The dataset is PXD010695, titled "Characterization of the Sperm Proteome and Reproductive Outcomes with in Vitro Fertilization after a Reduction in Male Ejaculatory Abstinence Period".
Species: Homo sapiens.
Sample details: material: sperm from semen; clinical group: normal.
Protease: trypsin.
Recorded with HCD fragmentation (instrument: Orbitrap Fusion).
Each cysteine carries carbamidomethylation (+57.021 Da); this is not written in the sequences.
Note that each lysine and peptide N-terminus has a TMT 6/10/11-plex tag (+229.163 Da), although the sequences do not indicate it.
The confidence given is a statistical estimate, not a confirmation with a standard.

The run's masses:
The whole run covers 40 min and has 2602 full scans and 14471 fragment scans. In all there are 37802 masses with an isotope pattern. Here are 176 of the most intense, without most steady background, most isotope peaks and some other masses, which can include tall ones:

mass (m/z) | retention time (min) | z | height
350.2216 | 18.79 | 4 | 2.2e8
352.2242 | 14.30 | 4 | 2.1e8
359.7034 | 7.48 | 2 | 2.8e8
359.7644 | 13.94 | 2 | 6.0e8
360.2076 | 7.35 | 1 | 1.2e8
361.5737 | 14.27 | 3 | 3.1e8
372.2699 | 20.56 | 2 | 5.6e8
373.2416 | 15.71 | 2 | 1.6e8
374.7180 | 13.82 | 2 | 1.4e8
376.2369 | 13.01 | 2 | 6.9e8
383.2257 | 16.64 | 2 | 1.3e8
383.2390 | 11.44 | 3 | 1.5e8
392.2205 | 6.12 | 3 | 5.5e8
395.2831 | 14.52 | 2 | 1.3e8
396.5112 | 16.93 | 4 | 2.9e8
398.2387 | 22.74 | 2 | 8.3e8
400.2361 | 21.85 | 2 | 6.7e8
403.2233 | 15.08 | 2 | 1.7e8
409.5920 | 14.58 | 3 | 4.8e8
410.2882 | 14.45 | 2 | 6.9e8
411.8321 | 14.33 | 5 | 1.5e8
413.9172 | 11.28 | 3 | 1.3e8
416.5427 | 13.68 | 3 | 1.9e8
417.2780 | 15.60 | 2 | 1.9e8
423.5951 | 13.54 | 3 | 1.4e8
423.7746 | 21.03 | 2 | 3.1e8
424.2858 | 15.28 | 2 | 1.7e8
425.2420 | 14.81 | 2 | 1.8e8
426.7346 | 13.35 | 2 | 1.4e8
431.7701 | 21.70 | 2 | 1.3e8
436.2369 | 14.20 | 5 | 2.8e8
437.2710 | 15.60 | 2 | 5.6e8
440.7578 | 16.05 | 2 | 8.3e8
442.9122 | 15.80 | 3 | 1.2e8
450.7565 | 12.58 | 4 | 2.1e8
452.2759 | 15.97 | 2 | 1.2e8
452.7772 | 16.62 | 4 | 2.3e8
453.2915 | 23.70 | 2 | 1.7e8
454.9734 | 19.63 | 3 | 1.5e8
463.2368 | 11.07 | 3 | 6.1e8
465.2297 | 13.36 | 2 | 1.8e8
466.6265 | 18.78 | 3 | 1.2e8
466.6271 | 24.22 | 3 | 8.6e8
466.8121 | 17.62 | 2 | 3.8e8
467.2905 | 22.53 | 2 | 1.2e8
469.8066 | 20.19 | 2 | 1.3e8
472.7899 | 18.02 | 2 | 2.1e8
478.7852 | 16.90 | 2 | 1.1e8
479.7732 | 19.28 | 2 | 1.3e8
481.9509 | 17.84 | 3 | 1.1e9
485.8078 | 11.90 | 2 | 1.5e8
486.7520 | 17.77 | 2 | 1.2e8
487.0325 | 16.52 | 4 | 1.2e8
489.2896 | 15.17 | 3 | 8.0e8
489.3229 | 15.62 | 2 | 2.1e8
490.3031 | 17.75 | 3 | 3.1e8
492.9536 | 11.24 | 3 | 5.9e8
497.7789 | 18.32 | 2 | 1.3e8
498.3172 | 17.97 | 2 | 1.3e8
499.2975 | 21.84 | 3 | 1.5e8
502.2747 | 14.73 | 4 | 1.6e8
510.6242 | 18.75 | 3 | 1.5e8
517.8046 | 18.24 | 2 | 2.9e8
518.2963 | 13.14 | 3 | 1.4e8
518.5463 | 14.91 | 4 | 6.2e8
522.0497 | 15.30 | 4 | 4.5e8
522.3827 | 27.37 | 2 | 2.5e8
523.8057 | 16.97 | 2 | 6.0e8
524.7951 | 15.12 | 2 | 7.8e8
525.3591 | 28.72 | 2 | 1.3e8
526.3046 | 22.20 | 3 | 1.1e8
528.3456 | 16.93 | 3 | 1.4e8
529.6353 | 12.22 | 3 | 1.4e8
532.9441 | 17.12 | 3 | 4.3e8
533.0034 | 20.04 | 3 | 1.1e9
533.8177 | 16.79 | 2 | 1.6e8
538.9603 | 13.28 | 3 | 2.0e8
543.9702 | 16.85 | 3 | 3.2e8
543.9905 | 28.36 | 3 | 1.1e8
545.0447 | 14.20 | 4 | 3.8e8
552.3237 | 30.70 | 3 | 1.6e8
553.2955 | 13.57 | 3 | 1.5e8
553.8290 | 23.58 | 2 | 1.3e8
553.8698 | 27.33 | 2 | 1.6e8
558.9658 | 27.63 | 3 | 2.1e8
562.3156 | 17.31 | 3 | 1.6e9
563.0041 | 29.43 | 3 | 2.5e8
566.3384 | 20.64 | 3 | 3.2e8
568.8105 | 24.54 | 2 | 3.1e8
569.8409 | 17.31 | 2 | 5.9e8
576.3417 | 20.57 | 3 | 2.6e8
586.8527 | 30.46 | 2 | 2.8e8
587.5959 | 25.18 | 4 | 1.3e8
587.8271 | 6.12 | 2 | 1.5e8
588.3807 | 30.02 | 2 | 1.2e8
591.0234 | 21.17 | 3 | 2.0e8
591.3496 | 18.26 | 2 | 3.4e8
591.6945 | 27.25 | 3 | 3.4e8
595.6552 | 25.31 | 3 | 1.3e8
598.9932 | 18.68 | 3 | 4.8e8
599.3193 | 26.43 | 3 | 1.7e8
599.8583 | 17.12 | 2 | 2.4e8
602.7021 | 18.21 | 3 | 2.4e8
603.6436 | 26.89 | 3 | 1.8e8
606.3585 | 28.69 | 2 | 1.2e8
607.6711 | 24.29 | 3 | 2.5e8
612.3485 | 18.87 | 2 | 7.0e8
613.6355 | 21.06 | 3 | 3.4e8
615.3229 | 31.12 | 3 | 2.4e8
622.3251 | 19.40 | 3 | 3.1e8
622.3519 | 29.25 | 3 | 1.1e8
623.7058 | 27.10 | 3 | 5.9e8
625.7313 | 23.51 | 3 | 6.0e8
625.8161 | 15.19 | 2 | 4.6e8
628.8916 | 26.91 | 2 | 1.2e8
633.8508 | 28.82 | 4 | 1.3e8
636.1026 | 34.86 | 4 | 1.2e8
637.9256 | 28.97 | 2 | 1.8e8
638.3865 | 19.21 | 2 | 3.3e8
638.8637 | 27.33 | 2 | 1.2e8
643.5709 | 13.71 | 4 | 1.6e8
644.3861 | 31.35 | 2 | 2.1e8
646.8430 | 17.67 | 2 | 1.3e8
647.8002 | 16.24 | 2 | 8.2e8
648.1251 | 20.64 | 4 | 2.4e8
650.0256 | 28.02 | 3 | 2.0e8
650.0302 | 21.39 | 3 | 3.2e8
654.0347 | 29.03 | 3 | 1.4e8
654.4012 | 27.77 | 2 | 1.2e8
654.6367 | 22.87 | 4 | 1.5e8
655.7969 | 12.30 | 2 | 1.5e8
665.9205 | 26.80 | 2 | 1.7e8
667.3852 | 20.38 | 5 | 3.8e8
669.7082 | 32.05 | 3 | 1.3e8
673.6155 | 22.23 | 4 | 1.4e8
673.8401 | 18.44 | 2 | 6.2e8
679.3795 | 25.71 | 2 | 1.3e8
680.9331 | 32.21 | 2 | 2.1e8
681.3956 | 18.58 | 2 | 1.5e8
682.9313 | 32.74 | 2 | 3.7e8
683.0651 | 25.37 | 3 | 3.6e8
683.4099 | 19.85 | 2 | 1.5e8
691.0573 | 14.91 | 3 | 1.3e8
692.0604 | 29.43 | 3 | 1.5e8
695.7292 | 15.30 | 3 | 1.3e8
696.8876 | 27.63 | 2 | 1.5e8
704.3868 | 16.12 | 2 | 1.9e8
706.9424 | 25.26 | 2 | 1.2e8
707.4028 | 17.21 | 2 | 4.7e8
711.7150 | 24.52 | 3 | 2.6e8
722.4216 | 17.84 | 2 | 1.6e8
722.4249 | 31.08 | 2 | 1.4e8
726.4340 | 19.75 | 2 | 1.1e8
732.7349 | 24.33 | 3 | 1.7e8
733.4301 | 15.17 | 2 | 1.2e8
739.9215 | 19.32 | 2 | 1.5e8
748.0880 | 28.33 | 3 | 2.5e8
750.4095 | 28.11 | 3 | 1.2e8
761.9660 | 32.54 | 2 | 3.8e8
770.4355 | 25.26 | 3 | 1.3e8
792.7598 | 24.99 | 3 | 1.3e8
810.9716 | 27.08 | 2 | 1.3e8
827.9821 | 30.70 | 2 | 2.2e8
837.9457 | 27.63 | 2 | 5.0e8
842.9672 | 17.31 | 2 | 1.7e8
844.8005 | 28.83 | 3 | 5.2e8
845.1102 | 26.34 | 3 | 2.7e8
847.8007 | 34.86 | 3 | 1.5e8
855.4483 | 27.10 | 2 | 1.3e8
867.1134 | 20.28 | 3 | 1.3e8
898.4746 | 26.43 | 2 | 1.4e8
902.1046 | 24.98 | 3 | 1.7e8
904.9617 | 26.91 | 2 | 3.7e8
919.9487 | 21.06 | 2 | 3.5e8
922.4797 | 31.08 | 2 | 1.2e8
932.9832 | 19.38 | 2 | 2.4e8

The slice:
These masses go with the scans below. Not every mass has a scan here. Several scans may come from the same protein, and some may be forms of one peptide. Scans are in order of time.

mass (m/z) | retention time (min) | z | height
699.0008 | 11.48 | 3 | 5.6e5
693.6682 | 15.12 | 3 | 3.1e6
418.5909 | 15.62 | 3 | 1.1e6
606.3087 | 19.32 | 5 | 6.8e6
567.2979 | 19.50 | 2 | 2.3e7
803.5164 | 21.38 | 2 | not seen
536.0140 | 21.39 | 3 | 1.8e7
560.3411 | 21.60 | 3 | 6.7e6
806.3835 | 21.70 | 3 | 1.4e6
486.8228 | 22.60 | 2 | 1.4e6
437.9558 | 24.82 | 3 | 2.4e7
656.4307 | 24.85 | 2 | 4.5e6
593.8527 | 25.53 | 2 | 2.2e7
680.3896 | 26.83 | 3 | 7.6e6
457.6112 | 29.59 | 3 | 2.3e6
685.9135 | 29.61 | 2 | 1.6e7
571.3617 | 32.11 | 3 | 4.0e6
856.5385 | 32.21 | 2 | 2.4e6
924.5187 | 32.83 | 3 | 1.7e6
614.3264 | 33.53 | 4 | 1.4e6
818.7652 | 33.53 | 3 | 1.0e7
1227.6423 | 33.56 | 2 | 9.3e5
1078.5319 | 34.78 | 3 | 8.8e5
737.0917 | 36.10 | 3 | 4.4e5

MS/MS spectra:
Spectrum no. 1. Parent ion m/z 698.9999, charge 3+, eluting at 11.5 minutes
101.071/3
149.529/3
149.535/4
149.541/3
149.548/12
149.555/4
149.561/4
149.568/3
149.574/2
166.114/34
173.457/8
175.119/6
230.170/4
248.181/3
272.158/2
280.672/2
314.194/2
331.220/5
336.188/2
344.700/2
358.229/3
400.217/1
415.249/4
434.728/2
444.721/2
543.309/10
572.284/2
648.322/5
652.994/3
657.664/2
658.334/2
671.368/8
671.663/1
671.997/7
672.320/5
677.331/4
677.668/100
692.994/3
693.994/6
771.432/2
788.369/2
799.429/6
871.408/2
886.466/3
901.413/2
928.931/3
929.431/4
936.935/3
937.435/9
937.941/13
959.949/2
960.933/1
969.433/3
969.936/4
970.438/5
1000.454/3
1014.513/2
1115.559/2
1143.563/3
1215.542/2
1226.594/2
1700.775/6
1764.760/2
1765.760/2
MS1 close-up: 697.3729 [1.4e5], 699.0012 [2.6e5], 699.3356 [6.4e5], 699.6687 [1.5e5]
Call: GAGQQQSQEM[+15.9949]MEVDRR - 85%; else GAGQQQSQEMM[+15.9949]EVDRR - 10%
These differ only in where the modification sits.
Protein: Protein phosphatase 1 regulatory subunit 7 (PPP1R7, Q15435)
Identified fragments for the leading candidate: 101.071 (immonium Q), 166.114 (y2(2+)), 175.119 (y1), 230.170 (intact tag), 314.194 (y2-NH3), 331.220 (y2), 358.229 (b2), 415.249 (b3), 543.309 (b4), 671.368 (b5), 677.668 (precursor-CH4SO(3+)), 692.994 (precursor-H2O(3+)), 771.432 (a6), 788.369 (y6-NH3), 799.429 (b6), 886.466 (b7), 960.933 (b15(2+)), 1014.513 (b8), 1115.559 (a9), 1143.563 (b9), 1226.594 (b10-CH4SO), 1700.775 (b14-CH4SO), 1764.760 (b14), 1765.760 (b14 iso1)

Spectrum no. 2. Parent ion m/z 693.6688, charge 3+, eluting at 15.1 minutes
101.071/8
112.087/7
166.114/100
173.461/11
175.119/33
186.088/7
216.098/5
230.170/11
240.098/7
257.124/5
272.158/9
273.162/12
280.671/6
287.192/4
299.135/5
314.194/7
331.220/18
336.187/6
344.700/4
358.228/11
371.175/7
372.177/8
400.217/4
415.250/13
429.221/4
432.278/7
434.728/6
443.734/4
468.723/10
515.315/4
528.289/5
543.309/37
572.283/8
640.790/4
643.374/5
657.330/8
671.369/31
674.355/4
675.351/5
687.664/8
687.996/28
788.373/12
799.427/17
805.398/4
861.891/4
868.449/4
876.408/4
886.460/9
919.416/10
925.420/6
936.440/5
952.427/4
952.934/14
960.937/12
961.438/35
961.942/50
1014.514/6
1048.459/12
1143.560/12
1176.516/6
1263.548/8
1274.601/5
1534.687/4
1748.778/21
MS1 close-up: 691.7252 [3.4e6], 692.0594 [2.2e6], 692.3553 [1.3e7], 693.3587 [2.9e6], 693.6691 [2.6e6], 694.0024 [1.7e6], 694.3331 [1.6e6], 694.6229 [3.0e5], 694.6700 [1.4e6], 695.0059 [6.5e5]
Relative to scan 1, the neutral mass is about 15.99 Da lighter. The peaks in common include scan 1's b5, b6, b7, b8, b9, y1, y2 and y2(2+). Shifted by that mass: that scan's b14 to 1748.778.
Call: GAGQQQSQEMMEVDRR - 99%
Protein: Protein phosphatase 1 regulatory subunit 7 (PPP1R7, Q15435)
Identified fragments: 101.071 (immonium Q), 112.087 (immonium R-NH3), 166.114 (y2(2+)), 175.119 (y1), 186.088 (internal-GQ), 216.098 (internal-QS), 230.170 (intact tag), 257.124 (internal-QQ), 273.162 (y4(2+)), 287.192 (b1), 314.194 (y2-NH3), 331.220 (y2), 358.228 (b2), 415.250 (b3), 429.221 (y3-NH3), 468.723 (y7(2+)), 515.315 (a4), 528.289 (y4-NH3), 543.309 (b4), 640.790 (y10(2+)), 643.374 (a5), 657.330 (y5-NH3), 671.369 (b5), 674.355 (y5), 687.664 (precursor-H2O(3+)), 687.996 (precursor-NH3(3+)), 788.373 (y6-NH3), 799.427 (b6), 805.398 (y6), 868.449 (b7-H2O), 886.460 (b7), 919.416 (y7-NH3), 936.440 (y7), 1014.514 (b8), 1048.459 (y8-NH3), 1143.560 (b9), 1176.516 (y9-NH3), 1263.548 (y10-NH3), 1274.601 (b10), 1534.687 (b12), 1748.778 (b14)

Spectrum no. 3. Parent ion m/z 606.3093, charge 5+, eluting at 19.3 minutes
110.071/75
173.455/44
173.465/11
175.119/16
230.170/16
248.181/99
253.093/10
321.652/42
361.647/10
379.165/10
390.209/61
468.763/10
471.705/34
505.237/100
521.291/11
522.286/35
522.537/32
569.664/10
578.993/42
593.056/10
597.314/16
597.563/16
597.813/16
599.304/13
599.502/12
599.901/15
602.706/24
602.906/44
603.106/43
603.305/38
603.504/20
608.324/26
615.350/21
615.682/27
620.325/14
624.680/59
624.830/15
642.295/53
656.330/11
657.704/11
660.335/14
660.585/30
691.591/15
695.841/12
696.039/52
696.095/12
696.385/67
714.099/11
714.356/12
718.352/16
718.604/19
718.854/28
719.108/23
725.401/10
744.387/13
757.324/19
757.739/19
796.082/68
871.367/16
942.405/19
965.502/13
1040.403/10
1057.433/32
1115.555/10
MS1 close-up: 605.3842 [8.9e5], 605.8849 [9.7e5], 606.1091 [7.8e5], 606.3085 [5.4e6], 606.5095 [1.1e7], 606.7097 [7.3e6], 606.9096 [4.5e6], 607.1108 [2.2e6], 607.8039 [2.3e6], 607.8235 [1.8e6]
Call: unknown

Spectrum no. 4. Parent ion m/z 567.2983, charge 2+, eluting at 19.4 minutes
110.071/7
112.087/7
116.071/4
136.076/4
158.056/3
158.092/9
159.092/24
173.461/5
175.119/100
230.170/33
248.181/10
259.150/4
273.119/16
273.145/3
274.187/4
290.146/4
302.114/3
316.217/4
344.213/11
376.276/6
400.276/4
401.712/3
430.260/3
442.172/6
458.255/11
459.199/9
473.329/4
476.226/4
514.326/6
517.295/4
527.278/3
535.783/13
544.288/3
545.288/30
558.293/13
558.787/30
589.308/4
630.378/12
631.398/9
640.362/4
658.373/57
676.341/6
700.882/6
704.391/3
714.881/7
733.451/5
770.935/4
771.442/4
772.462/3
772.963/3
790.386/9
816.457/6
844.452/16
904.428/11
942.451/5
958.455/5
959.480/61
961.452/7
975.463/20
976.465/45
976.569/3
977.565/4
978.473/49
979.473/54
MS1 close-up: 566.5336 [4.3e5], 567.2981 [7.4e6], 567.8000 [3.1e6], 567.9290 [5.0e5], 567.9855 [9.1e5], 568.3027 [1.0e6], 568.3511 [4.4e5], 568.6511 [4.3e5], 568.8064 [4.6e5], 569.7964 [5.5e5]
Call: NNSLWDR - 99%
Protein: Long-chain-fatty-acid--CoA ligase 1 (ACSL1, P33121)
Identified fragments: 112.087 (immonium R-NH3), 158.092 (y1-NH3), 159.092 (immonium W), 175.119 (y1), 230.170 (intact tag), 273.119 (y2-NH3), 290.146 (y2), 302.114 (internal-WD), 316.217 (a1), 344.213 (b1), 430.260 (a2), 458.255 (b2), 459.199 (y3-NH3), 476.226 (y3), 517.295 (a3), 527.278 (b3-H2O), 545.288 (b3), 558.293 (precursor-H2O(2+)), 558.787 (precursor-NH3(2+)), 589.308 (y4), 630.378 (a4), 640.362 (b4-H2O), 658.373 (b4), 676.341 (y5), 790.386 (y6), 816.457 (a5), 844.452 (b5), 942.451 (b6-NH3), 959.480 (b6)

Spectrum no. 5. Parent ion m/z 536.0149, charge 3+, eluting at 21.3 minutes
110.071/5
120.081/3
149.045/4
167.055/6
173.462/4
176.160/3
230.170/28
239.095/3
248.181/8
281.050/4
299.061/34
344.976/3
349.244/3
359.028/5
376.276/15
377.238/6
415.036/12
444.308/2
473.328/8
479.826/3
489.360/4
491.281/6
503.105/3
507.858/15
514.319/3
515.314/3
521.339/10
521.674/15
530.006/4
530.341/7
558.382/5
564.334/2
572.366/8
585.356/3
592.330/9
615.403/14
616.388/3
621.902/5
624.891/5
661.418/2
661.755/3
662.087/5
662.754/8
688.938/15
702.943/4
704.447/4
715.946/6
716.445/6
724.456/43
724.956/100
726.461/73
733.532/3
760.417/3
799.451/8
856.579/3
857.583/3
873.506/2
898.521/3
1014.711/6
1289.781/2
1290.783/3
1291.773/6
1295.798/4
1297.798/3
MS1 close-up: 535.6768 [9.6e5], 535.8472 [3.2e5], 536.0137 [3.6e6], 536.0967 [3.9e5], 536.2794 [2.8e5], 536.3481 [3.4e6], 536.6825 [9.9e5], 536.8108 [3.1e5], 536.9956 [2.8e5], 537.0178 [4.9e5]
Call: FNTPALKK - 99%
Protein: Tyrosine--tRNA ligase, cytoplasmic (YARS1, P54577)
Identified fragments: 120.081 (immonium F), 230.170 (intact tag), 349.244 (a1), 376.276 (y1), 377.238 (b1), 491.281 (b2), 507.858 (y5(2+)), 530.006 (precursor-H2O(3+)), 530.341 (precursor-NH3(3+)), 558.382 (y6(2+)), 564.334 (a3), 592.330 (b3), 615.403 (y7(2+)), 733.532 (y2), 760.417 (b5), 873.506 (b6), 1014.711 (y5)

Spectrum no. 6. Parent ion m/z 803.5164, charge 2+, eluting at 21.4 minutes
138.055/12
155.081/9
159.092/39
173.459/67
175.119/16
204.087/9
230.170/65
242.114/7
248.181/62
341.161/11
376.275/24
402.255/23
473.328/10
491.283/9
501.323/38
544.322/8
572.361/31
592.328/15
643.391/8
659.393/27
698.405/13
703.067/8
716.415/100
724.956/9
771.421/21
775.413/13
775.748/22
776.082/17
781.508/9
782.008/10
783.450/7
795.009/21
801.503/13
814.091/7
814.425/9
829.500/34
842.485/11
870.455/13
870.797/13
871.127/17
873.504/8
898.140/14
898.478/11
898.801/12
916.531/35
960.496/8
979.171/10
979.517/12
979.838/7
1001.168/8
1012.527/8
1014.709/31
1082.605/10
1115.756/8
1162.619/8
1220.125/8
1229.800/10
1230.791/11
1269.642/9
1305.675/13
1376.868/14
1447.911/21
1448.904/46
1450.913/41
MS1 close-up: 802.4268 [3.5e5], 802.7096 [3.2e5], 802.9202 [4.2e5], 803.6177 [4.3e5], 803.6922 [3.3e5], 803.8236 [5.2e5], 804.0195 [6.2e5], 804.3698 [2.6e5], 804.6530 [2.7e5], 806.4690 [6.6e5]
The same neutral mass as scan 5, in a different charge state and at about the same time. The peaks in common include scan 5's b2, b3, b6, y1 and y5.
Call: FNTPALKK - 90%
Protein: Tyrosine--tRNA ligase, cytoplasmic (YARS1, P54577)
Identified fragments: 230.170 (intact tag), 376.275 (y1), 491.283 (b2), 592.328 (b3), 795.009 (precursor-NH3(2+)), 873.504 (b6), 1014.709 (y5), 1115.756 (y6), 1229.800 (y7)

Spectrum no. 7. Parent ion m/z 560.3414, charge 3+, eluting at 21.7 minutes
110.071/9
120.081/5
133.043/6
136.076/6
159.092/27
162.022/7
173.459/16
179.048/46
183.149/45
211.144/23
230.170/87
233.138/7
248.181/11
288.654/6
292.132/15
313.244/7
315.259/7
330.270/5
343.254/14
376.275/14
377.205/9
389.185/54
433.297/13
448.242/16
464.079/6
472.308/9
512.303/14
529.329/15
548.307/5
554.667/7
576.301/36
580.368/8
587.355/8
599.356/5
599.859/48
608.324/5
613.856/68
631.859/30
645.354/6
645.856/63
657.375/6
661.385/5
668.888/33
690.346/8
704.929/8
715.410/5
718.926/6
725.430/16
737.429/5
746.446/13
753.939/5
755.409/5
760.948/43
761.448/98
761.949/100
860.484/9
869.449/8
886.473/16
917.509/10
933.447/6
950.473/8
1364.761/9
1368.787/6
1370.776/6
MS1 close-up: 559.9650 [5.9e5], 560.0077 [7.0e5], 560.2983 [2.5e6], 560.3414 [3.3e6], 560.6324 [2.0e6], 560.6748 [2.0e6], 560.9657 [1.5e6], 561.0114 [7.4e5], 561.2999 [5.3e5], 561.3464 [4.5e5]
Call: IYNYYKK - 90%
Protein: Transaldolase (TALDO1, P37837)
Identified fragments: 136.076 (immonium Y), 230.170 (intact tag), 315.259 (a1), 343.254 (b1), 376.275 (y1), 554.667 (precursor-NH3(3+)), 587.355 (y5(2+)), 668.888 (y6(2+))

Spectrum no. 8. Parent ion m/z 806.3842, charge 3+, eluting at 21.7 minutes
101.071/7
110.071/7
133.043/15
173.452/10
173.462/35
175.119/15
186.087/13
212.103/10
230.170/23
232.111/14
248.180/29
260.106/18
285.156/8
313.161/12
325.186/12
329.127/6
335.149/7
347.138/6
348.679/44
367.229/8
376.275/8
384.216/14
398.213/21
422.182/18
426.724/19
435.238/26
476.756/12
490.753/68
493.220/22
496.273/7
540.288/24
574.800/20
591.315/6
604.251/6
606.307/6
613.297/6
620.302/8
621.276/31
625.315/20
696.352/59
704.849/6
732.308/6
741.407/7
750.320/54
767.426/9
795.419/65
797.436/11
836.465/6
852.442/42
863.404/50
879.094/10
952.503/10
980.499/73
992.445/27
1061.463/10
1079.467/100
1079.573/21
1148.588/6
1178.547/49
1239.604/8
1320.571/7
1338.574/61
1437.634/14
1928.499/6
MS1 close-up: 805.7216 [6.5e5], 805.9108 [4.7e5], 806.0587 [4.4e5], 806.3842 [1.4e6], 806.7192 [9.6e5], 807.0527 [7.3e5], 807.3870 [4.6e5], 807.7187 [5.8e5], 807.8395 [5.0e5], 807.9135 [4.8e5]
Call: HEEAVGQVCVSELEQASCR - 99%
Protein: Cilia- and flagella-associated protein 46 (CFAP46, Q8IYW2)
Identified fragments: 101.071 (immonium Q), 110.071 (immonium H), 133.043 (immonium C(cam)), 175.119 (y1), 186.087 (internal-GQ), 230.170 (intact tag), 232.111 (internal-VC-CO), 260.106 (internal-VC), 285.156 (internal-VGQ), 313.161 (b3(2+)), 329.127 (internal-CVS-H2O), 335.149 (y2), 347.138 (internal-CVS), 348.679 (b4(2+)), 367.229 (b1), 398.213 (b5(2+)), 422.182 (y3), 426.724 (b6(2+)), 490.753 (b7(2+)), 493.220 (y4), 496.273 (b2), 540.288 (b8(2+)), 604.251 (y5-NH3), 620.302 (b9(2+)), 621.276 (y5), 625.315 (b3), 696.352 (b4), 732.308 (y6-H2O), 750.320 (y6), 767.426 (a5), 795.419 (b5), 852.442 (b6), 863.404 (y7), 952.503 (a7), 980.499 (b7), 992.445 (y8), 1061.463 (y9-H2O), 1079.573 (b8), 1178.547 (y10), 1239.604 (b9), 1320.571 (y11-H2O), 1338.574 (y11), 1437.634 (y12)

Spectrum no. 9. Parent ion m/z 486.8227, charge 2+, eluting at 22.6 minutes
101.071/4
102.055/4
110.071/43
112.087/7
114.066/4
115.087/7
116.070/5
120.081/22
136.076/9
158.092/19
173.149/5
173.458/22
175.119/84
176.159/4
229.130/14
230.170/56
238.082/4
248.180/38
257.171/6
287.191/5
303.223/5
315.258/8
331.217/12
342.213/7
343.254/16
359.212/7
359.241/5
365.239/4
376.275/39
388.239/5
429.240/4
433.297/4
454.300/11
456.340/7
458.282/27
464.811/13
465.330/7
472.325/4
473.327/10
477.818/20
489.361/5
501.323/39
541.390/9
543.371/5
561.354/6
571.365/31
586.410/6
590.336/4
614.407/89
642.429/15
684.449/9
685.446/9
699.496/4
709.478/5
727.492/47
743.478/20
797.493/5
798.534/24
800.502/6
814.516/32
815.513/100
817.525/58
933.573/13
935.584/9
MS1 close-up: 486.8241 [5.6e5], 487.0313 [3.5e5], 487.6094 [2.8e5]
Call: TVAIIAR - 85%; else something unlisted - 15%
Protein: Isoform KvB1.1 of Voltage-gated potassium channel subunit beta-1 (KCNAB1, Q14722-2)
Identified fragments: 112.087 (immonium R-NH3), 158.092 (y1-NH3), 175.119 (y1), 229.130 (y2-NH3), 230.170 (intact tag), 303.223 (a1), 331.217 (b1), 342.213 (y3-NH3), 359.241 (y3), 472.325 (y4), 473.327 (a3), 477.818 (precursor-H2O(2+)), 501.323 (b3), 586.410 (a4), 614.407 (b4), 642.429 (y6), 699.496 (a5), 709.478 (b5-H2O), 727.492 (b5), 798.534 (b6)

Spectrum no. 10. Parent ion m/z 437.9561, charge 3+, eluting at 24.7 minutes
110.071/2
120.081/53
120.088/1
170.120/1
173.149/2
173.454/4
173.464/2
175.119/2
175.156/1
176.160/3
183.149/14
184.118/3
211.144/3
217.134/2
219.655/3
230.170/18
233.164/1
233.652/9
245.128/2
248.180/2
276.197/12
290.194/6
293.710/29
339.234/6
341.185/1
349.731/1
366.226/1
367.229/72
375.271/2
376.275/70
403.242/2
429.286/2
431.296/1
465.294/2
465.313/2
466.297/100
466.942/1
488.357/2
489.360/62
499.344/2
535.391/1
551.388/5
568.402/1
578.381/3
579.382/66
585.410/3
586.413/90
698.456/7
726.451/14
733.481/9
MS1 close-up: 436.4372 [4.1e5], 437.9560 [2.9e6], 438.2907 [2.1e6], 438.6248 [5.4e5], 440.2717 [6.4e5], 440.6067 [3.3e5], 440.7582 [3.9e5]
Call: HVLFPLK - 99%
Protein: Tyrosine--tRNA ligase, cytoplasmic (YARS1, P54577)
Identified fragments: 110.071 (immonium H), 120.081 (immonium F), 183.149 (internal-PL-CO), 184.118 (b1(2+)), 211.144 (internal-PL), 217.134 (internal-FP-CO), 230.170 (intact tag), 233.652 (b2(2+)), 245.128 (internal-FP), 290.194 (b3(2+)), 293.710 (y3(2+)), 339.234 (a1), 367.229 (b1), 376.275 (y1), 466.297 (b2), 489.360 (y2), 551.388 (a3), 568.402 (y3-H2O), 579.382 (b3), 586.413 (y3), 698.456 (a4), 726.451 (b4), 733.481 (y4)

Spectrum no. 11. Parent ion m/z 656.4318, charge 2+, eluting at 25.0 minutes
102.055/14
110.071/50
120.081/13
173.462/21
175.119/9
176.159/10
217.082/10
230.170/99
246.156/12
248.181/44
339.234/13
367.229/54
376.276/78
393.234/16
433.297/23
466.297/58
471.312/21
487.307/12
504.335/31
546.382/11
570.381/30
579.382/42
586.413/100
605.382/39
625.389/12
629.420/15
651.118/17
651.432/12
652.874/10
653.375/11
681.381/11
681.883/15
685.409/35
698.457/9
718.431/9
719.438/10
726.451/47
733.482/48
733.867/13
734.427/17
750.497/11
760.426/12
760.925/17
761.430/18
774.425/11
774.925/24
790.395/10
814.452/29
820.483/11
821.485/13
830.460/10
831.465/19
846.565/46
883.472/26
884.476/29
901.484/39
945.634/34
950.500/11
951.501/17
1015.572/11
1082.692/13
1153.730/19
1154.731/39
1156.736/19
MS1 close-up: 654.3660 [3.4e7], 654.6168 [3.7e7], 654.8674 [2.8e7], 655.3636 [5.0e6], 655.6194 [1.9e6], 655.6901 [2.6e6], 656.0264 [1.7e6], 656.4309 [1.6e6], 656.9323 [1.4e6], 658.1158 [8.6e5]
Same neutral mass as scan 10, at another charge and at about the same time. Shared peaks include scan 10's b1, b2, b3, b4, y1, y3 and y4.
Call: HVLFPLK - 99%
Protein: Tyrosine--tRNA ligase, cytoplasmic (YARS1, P54577)
Identified fragments: 110.071 (immonium H), 120.081 (immonium F), 230.170 (intact tag), 339.234 (a1), 367.229 (b1), 376.276 (y1), 466.297 (b2), 579.382 (b3), 586.413 (y3), 698.457 (a4), 726.451 (b4), 733.482 (y4), 846.565 (y5), 945.634 (y6)

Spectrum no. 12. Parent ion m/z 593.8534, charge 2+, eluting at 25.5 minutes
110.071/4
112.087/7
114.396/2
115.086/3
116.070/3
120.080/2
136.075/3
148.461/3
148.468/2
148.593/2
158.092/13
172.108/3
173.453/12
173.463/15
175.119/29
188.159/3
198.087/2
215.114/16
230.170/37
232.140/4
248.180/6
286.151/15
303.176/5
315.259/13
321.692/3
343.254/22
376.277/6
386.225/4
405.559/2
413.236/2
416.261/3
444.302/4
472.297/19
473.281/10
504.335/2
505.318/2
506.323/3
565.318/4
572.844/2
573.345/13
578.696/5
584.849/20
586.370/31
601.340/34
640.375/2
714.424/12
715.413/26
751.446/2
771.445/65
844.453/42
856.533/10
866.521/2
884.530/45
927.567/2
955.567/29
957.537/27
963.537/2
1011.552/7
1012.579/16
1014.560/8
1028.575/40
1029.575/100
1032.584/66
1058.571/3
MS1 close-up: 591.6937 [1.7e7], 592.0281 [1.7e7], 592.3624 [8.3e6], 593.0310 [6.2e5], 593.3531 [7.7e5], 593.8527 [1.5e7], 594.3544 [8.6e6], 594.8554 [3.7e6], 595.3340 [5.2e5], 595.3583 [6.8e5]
Call: LEELGLAGR - 99%
Protein: Protein deacetylase HDAC6 (HDAC6, Q9UBN7)
Identified fragments: 112.087 (immonium R-NH3), 158.092 (y1-NH3), 175.119 (y1), 215.114 (y2-NH3), 230.170 (intact tag), 232.140 (y2), 286.151 (y3-NH3), 303.176 (y3), 315.259 (a1), 343.254 (b1), 416.261 (y4), 444.302 (a2), 472.297 (b2), 473.281 (y5), 573.345 (a3), 584.849 (precursor-H2O(2+)), 586.370 (y6), 601.340 (b3), 714.424 (b4), 715.413 (y7), 771.445 (b5), 844.453 (y8), 856.533 (a6), 866.521 (b6-H2O), 884.530 (b6), 927.567 (a7), 955.567 (b7), 1012.579 (b8)

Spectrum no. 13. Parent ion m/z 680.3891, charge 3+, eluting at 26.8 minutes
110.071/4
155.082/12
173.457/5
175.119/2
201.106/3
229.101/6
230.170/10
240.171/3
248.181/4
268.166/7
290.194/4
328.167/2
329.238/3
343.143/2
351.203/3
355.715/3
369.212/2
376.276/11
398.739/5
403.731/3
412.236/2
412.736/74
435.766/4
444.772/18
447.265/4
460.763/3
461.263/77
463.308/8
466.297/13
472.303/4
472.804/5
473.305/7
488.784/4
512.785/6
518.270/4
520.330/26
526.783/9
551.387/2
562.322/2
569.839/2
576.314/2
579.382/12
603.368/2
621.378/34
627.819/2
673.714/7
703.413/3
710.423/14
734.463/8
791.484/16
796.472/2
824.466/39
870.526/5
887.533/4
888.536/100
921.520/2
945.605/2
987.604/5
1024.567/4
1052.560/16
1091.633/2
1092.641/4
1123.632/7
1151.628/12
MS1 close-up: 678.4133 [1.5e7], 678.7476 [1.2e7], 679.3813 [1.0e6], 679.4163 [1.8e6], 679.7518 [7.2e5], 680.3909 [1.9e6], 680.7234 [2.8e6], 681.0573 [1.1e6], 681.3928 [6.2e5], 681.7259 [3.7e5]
Call: VHLMNPMVPGLTGSK - 99%
Protein: Tyrosine--tRNA ligase, cytoplasmic (YARS1, P54577)
Identified fragments: 110.071 (immonium H), 155.082 (internal-PG), 201.106 (internal-PM-CO), 229.101 (internal-PM), 230.170 (intact tag), 268.166 (internal-PGL), 290.194 (b3(2+)), 328.167 (internal-PMV), 329.238 (b1), 343.143 (internal-MNP), 355.715 (b4(2+)), 369.212 (internal-PGLT), 376.276 (y1), 403.731 (b5-H2O(2+)), 412.736 (b5(2+)), 435.766 (y7-H2O(2+)), 444.772 (y7(2+)), 461.263 (b6(2+)), 463.308 (y2), 466.297 (b2), 518.270 (b7-NH3(2+)), 520.330 (y3), 526.783 (b7(2+)), 551.387 (a3), 576.314 (b8(2+)), 579.382 (b3), 603.368 (y4-H2O), 621.378 (y4), 710.423 (b4), 734.463 (y5), 791.484 (y6), 796.472 (a5), 824.466 (b5), 870.526 (y7-H2O), 888.536 (y7), 921.520 (b6), 987.604 (y8), 1024.567 (a7), 1052.560 (b7), 1123.632 (a8), 1151.628 (b8)

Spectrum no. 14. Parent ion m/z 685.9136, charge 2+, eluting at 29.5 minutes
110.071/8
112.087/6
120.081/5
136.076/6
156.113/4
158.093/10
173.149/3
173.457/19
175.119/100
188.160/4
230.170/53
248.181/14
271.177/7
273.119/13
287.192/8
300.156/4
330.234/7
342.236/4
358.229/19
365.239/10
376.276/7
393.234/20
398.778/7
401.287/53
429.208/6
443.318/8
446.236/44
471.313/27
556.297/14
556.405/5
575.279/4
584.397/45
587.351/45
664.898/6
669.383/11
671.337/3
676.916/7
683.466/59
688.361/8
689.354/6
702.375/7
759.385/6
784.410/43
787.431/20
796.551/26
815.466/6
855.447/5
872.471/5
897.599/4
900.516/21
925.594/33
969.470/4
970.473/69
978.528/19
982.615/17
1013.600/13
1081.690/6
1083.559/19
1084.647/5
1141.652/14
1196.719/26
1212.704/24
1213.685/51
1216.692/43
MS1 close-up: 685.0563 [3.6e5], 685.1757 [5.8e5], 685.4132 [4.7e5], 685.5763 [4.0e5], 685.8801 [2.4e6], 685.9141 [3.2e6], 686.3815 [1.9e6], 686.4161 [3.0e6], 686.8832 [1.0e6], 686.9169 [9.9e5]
Call: GALIVLEGVDR - 99%
Protein: Thymidylate kinase (DTYMK, P23919)
Identified fragments: 112.087 (immonium R-NH3), 158.093 (y1-NH3), 175.119 (y1), 230.170 (intact tag), 273.119 (y2-NH3), 287.192 (b1), 300.156 (internal-LEG), 330.234 (a2), 358.229 (b2), 429.208 (y4-NH3), 443.318 (a3), 446.236 (y4), 471.313 (b3), 556.405 (a4), 575.279 (y5), 584.397 (b4), 671.337 (y6-NH3), 683.466 (b5), 688.361 (y6), 787.431 (y7), 796.551 (b6), 897.599 (a7), 900.516 (y8), 925.594 (b7), 982.615 (b8), 1013.600 (y9), 1081.690 (b9), 1084.647 (y10), 1196.719 (b10)
Another precursor seems to contribute: YYIDADLLR (2+), giving 401.287 (y3), 556.297 (b2), 587.351 (y5), 669.383 (b3), 702.375 (y6), 784.410 (b4), 815.466 (y7), 855.447 (b5), 970.473 (b6), 978.528 (y8), 1083.559 (b7)

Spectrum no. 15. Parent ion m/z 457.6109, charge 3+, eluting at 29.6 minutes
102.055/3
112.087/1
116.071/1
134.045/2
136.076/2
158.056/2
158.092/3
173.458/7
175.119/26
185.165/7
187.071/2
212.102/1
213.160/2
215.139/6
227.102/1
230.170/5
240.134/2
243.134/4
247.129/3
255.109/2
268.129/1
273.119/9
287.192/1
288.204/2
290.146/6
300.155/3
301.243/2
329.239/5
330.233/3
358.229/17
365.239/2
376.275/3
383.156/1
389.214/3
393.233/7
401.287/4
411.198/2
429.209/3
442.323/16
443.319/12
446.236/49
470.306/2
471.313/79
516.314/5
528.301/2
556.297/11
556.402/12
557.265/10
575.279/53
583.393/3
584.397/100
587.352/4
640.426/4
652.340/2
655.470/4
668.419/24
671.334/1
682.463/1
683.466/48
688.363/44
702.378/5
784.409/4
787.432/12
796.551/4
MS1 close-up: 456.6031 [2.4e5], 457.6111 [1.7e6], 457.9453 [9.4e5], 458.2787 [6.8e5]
Same neutral mass as scan 14, in a different charge state and at about the same time. Recurring here: that scan's b4, b5, b6, y1, y4, y5, y6 and y7.
Call: GALIVLEGVDR - 99%
Protein: Thymidylate kinase (DTYMK, P23919)
Identified fragments: 102.055 (immonium E), 112.087 (immonium R-NH3), 158.092 (y1-NH3), 175.119 (y1), 185.165 (internal-IV-CO), 187.071 (internal-EG), 213.160 (internal-IV), 215.139 (internal-LE-CO), 230.170 (intact tag), 243.134 (internal-LE), 273.119 (y2-NH3), 287.192 (b1), 290.146 (y2), 300.155 (internal-LEG), 330.233 (a2), 358.229 (b2), 389.214 (y3), 429.209 (y4-NH3), 443.319 (a3), 446.236 (y4), 471.313 (b3), 556.402 (a4), 557.265 (y5-H2O), 575.279 (y5), 584.397 (b4), 655.470 (a5), 671.334 (y6-NH3), 683.466 (b5), 688.363 (y6), 787.432 (y7), 796.551 (b6)

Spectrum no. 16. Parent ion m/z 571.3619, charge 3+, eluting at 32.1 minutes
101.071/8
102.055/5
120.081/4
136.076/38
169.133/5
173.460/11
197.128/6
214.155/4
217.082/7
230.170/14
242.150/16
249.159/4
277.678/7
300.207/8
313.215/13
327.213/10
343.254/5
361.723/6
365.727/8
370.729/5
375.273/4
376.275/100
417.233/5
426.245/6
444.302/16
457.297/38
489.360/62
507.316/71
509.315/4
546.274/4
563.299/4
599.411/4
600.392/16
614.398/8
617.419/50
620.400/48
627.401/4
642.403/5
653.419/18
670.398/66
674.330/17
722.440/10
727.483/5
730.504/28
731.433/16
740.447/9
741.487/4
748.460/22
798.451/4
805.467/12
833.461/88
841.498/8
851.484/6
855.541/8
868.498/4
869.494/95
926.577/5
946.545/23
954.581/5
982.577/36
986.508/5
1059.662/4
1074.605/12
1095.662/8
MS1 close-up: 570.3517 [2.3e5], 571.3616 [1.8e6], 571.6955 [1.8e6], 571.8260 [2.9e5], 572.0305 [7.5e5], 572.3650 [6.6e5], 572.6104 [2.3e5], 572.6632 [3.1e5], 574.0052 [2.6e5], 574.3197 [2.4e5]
Call: VQPVSEILQLK - 99%
Protein: Ectonucleotide pyrophosphatase/phosphodiesterase family member 3 (ENPP3, O14638)
Identified fragments: 101.071 (immonium Q), 102.055 (immonium E), 169.133 (internal-PV-CO), 197.128 (internal-PV), 214.155 (internal-LQ-CO), 217.082 (internal-SE), 230.170 (intact tag), 242.150 (internal-LQ), 376.275 (y1), 457.297 (b2), 489.360 (y2), 599.411 (y3-H2O), 600.392 (y3-NH3), 617.419 (y3), 653.419 (b4), 722.440 (b5-H2O), 730.504 (y4), 740.447 (b5), 841.498 (a6), 851.484 (b6-H2O), 869.494 (b6), 954.581 (a7), 982.577 (b7), 1059.662 (y7), 1095.662 (b8)

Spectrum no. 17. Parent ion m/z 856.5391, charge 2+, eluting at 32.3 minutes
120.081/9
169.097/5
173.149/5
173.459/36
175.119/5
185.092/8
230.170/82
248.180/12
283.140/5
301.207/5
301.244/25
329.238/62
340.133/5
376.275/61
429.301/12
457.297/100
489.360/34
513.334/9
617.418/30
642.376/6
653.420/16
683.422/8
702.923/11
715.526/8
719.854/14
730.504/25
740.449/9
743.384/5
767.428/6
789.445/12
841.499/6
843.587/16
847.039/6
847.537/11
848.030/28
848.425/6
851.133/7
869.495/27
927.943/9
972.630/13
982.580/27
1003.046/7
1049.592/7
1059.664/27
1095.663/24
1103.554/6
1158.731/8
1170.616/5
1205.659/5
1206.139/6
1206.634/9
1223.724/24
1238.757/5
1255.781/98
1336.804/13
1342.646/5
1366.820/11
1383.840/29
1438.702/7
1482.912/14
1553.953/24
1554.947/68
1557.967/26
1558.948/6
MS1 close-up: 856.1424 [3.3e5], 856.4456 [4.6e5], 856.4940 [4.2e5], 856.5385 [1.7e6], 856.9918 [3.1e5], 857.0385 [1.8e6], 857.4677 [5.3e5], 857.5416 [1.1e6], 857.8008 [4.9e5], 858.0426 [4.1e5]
Same neutral mass as scan 16, in a different charge state and at about the same time. Recurring here: scan 16's b6, b7, b8, y1, y2, y3, y4 and y7.
Call: VQPVSEILQLK - 99%
Protein: Ectonucleotide pyrophosphatase/phosphodiesterase family member 3 (ENPP3, O14638)
Identified fragments: 230.170 (intact tag), 301.244 (a1), 329.238 (b1), 376.275 (y1), 429.301 (a2), 457.297 (b2), 489.360 (y2), 617.418 (y3), 653.420 (b4), 683.422 (y10-H2O(2+)), 730.504 (y4), 740.449 (b5), 841.499 (a6), 843.587 (y5), 847.537 (precursor-H2O(2+)), 848.030 (precursor-NH3(2+)), 869.495 (b6), 972.630 (y6), 982.580 (b7), 1059.664 (y7), 1095.663 (b8), 1158.731 (y8), 1223.724 (b9), 1238.757 (y9-NH3), 1255.781 (y9), 1336.804 (b10), 1366.820 (y10-NH3), 1383.840 (y10)

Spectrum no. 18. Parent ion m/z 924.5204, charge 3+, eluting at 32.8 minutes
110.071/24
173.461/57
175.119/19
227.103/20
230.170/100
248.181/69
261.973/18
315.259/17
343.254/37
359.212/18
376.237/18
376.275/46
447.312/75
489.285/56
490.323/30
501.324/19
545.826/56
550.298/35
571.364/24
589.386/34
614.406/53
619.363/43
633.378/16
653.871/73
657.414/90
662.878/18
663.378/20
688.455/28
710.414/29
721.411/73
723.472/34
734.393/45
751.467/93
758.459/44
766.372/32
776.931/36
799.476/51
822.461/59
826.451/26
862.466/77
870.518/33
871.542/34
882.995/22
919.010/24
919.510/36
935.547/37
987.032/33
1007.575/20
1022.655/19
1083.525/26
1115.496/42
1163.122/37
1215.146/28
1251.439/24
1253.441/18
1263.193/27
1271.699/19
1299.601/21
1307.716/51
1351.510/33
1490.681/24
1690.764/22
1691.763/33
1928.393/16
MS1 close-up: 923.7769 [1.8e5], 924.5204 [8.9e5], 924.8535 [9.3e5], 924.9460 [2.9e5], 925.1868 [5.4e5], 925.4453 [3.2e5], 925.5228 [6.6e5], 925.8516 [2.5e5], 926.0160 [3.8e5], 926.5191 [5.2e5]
Call: GITLHPELFSIDNGLLTPTM[+15.9949]K - 98%
Protein: Long-chain-fatty-acid--CoA ligase 1 (ACSL1, P33121)
Identified fragments: 110.071 (immonium H), 230.170 (intact tag), 376.237 (b5(2+)), 376.275 (y1), 489.285 (b7(2+)), 501.324 (b3), 545.826 (b8(2+)), 614.406 (b4), 619.363 (b9(2+)), 653.871 (b10-H2O(2+)), 657.414 (y4-CH4SO), 662.878 (b10(2+)), 663.378 (b10(2+) iso1), 710.414 (b11-H2O(2+)), 721.411 (y4), 723.472 (a5), 751.467 (b5), 758.459 (y5-CH4SO), 776.931 (b12(2+)), 822.461 (y5), 862.466 (b14(2+)), 871.542 (y6-CH4SO), 919.010 (b15(2+)), 919.510 (b15(2+) iso1), 935.547 (y6)

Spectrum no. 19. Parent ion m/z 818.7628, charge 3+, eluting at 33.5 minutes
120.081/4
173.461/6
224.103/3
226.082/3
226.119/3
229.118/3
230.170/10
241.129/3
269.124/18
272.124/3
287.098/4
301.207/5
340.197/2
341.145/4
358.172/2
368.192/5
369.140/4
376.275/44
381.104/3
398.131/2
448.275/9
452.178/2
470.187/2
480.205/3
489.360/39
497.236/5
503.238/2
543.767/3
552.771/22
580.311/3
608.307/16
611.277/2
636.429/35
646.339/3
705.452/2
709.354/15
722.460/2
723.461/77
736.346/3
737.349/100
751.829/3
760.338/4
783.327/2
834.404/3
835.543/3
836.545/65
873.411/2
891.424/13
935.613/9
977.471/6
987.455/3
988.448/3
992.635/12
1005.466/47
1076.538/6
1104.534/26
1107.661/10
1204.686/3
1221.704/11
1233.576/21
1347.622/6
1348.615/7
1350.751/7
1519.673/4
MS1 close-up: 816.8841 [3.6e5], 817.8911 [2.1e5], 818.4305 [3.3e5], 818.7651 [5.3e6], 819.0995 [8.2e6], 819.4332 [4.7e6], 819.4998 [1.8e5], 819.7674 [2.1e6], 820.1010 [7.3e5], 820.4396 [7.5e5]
Call: AFCEPGNVENN[+0.9840]GVLSFIK - 98%
Protein: Tyrosine--tRNA ligase, cytoplasmic (YARS1, P54577)
Identified fragments: 120.081 (immonium F), 229.118 (internal-VE), 230.170 (intact tag), 269.124 (internal-PGN), 272.124 (internal-N[+0.9840]GV), 287.098 (internal-NN[+0.9840]G), 301.207 (b1), 368.192 (internal-PGNV), 376.275 (y1), 448.275 (b2), 489.360 (y2), 497.236 (internal-PGNVE), 580.311 (a3), 608.307 (b3), 611.277 (internal-PGNVEN), 636.429 (y3), 705.452 (y4-H2O), 709.354 (a4), 723.461 (y4), 737.349 (b4), 834.404 (b5), 836.545 (y5), 873.411 (b6-H2O), 891.424 (b6), 935.613 (y6), 977.471 (a7), 987.455 (b7-H2O), 988.448 (b7-NH3), 992.635 (y7), 1005.466 (b7), 1076.538 (a8), 1104.534 (b8), 1107.661 (y8), 1204.686 (y9-NH3), 1221.704 (y9), 1233.576 (b9), 1347.622 (b10), 1348.615 (b10 iso1), 1350.751 (y10), 1519.673 (b12)

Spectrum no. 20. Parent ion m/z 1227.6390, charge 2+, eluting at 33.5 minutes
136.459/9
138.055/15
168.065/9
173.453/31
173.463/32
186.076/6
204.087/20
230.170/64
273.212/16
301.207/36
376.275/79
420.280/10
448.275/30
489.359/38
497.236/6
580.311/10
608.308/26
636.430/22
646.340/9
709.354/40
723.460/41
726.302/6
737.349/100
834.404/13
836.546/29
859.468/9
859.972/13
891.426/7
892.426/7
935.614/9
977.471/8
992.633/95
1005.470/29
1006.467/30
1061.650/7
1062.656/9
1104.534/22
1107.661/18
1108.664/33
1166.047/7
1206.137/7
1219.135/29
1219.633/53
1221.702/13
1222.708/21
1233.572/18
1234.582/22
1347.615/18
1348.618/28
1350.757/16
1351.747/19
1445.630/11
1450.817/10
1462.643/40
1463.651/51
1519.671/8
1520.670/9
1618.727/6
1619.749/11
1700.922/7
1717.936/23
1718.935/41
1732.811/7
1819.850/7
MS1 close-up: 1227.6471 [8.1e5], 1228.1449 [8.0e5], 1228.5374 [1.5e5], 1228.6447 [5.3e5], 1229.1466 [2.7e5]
Same neutral mass as scan 19, in a different charge state and at about the same time. The peaks in common include that scan's y3, y4, y5, y6, y7, y8, y9 and y10.
Call: AFCEPGNVENN[+0.9840]GVLSFIK - 99%
Protein: Tyrosine--tRNA ligase, cytoplasmic (YARS1, P54577)
Identified fragments: 230.170 (intact tag), 273.212 (a1), 301.207 (b1), 376.275 (y1), 420.280 (a2), 448.275 (b2), 489.359 (y2), 497.236 (internal-PGNVE), 580.311 (a3), 608.308 (b3), 636.430 (y3), 709.354 (a4), 723.460 (y4), 737.349 (b4), 834.404 (b5), 836.546 (y5), 859.468 (y14(2+)), 859.972 (y14(2+) iso1), 891.426 (b6), 892.426 (b6 iso1), 935.614 (y6), 977.471 (a7), 992.633 (y7), 1005.470 (b7), 1006.467 (b7 iso1), 1104.534 (b8), 1107.661 (y8), 1219.135 (precursor-NH3(2+)), 1219.633 (precursor-NH3(2+) iso1), 1221.702 (y9), 1233.572 (b9), 1234.582 (b9 iso1), 1347.615 (b10), 1348.618 (b10 iso1), 1350.757 (y10), 1445.630 (b11-NH3), 1462.643 (b11), 1463.651 (b11 iso1), 1519.671 (b12), 1520.670 (b12 iso1), 1618.727 (b13), 1700.922 (y14-NH3), 1717.936 (y14), 1718.935 (y14 iso1)

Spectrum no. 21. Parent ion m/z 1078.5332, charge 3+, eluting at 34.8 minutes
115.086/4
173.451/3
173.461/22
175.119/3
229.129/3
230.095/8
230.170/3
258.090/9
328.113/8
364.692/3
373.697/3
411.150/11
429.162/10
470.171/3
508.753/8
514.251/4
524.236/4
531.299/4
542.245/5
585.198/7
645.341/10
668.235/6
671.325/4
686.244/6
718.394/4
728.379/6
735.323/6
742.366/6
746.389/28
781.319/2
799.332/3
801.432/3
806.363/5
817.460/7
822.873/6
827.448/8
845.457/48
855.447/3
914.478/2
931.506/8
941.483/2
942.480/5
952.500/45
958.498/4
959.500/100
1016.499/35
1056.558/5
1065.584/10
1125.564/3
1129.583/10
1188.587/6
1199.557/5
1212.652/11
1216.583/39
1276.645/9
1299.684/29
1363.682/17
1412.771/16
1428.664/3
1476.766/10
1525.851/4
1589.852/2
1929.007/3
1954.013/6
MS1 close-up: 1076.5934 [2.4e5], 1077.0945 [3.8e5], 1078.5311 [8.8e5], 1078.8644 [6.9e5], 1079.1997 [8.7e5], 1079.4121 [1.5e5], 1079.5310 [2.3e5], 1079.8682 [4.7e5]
Call: ATENTVNPCPDDTLISFLPLAHM[+15.9949]FER - 99%
Protein: Long-chain-fatty-acid--CoA ligase 1 (ACSL1, P33121)
Identified fragments: 175.119 (y1), 230.095 (internal-PC-CO), 230.170 (intact tag), 258.090 (internal-PC), 328.113 (internal-PDD), 429.162 (internal-PDDT), 470.171 (internal-PCPD), 508.753 (y8(2+)), 531.299 (b3), 542.245 (internal-PDDTL), 585.198 (internal-PCPDD), 645.341 (b4), 671.325 (y5-CH4SO), 686.244 (internal-PCPDDT), 718.394 (a5), 728.379 (b5-H2O), 735.323 (y5), 742.366 (y6-CH4SO), 746.389 (b5), 806.363 (y6), 817.460 (a6), 827.448 (b6-H2O), 845.457 (b6), 855.447 (y7-CH4SO), 931.506 (a7), 941.483 (b7-H2O), 942.480 (b7-NH3), 952.500 (y8-CH4SO), 959.500 (b7), 1016.499 (y8), 1056.558 (b8), 1065.584 (y9-CH4SO), 1129.583 (y9), 1188.587 (a9), 1199.557 (b9-NH3), 1212.652 (y10-CH4SO), 1216.583 (b9), 1276.645 (y10), 1299.684 (y11-CH4SO), 1363.682 (y11), 1412.771 (y12-CH4SO), 1428.664 (b11), 1476.766 (y12), 1525.851 (y13-CH4SO), 1589.852 (y13), 1954.013 (y17-CH4SO)

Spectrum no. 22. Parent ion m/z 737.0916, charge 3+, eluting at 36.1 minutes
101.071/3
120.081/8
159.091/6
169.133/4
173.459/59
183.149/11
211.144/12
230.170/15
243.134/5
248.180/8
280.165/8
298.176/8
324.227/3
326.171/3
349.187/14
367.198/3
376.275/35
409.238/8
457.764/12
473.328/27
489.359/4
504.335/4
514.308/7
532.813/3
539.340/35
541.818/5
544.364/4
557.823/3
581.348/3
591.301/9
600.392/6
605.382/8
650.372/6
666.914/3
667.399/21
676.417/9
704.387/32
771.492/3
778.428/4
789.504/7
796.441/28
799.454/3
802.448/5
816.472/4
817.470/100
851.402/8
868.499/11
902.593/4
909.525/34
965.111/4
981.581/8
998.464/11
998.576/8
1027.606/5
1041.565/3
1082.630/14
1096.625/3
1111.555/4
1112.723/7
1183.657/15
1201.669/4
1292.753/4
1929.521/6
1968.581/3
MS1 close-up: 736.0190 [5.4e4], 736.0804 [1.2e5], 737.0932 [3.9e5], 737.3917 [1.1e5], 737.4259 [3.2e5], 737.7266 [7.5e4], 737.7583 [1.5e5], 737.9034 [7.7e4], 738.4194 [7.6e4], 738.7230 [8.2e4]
Call: MTELLPLSSVLEQYK - 99%
Protein: Noelin-2 (OLFM2, O95897)
Identified fragments: 101.071 (immonium Q), 183.149 (internal-LP-CO), 211.144 (internal-LP), 230.170 (intact tag), 243.134 (internal-EL), 280.165 (internal-PLS-H2O), 298.176 (internal-PLS), 324.227 (internal-LLP), 376.275 (y1), 539.340 (y2), 591.301 (b3), 650.372 (y3-NH3), 667.399 (y3), 704.387 (b4), 778.428 (y4-H2O), 796.441 (y4), 799.454 (b5-H2O), 817.470 (b5), 909.525 (y5), 1027.606 (b7), 1096.625 (b8-H2O), 1183.657 (b9-H2O), 1201.669 (b9)

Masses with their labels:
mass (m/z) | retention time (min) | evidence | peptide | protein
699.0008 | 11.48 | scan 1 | GAGQQQSQEM[+15.9949]MEVDRR (site uncertain) | PPP1R7
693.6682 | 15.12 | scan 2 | GAGQQQSQEMMEVDRR | PPP1R7
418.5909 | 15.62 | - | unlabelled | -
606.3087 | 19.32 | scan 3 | unlabelled | -
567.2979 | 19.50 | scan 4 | NNSLWDR | ACSL1
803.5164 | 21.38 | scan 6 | FNTPALKK | YARS1
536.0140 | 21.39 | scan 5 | FNTPALKK | YARS1
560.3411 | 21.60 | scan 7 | IYNYYKK | TALDO1
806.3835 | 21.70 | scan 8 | HEEAVGQVCVSELEQASCR | CFAP46
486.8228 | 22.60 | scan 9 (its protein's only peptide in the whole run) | TVAIIAR | KCNAB1 (rests on one peptide)
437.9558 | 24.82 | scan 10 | HVLFPLK | YARS1
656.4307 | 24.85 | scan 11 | HVLFPLK | YARS1
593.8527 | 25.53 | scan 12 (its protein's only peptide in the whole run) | LEELGLAGR | HDAC6 (rests on one peptide)
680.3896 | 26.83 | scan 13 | VHLMNPMVPGLTGSK | YARS1
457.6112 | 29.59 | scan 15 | GALIVLEGVDR | DTYMK
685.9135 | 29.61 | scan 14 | GALIVLEGVDR | DTYMK
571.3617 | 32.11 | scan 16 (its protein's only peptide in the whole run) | VQPVSEILQLK | ENPP3 (rests on one peptide)
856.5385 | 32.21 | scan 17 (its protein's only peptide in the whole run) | VQPVSEILQLK | ENPP3 (rests on one peptide)
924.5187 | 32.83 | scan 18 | GITLHPELFSIDNGLLTPTM[+15.9949]K | ACSL1
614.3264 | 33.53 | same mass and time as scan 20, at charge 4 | AFCEPGNVENN[+0.9840]GVLSFIK | YARS1
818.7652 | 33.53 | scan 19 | AFCEPGNVENN[+0.9840]GVLSFIK | YARS1
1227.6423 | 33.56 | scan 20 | AFCEPGNVENN[+0.9840]GVLSFIK | YARS1
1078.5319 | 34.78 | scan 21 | ATENTVNPCPDDTLISFLPLAHM[+15.9949]FER | ACSL1
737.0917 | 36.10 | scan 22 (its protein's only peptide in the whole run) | MTELLPLSSVLEQYK | OLFM2 (rests on one peptide)

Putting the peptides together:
- Scans 4, 18 and 21: 3 peptides of Long-chain-fatty-acid--CoA ligase 1 (ACSL1, P33121). These scans cover residues 303-328, 408-414 and 655-675 of its 698 residues.
- Scans 5, 6, 10, 11, 13, 19 and 20: 4 peptides of Tyrosine--tRNA ligase, cytoplasmic (YARS1, P54577). These scans cover residues 208-222, 248-272 and 328-335 of its 528 residues.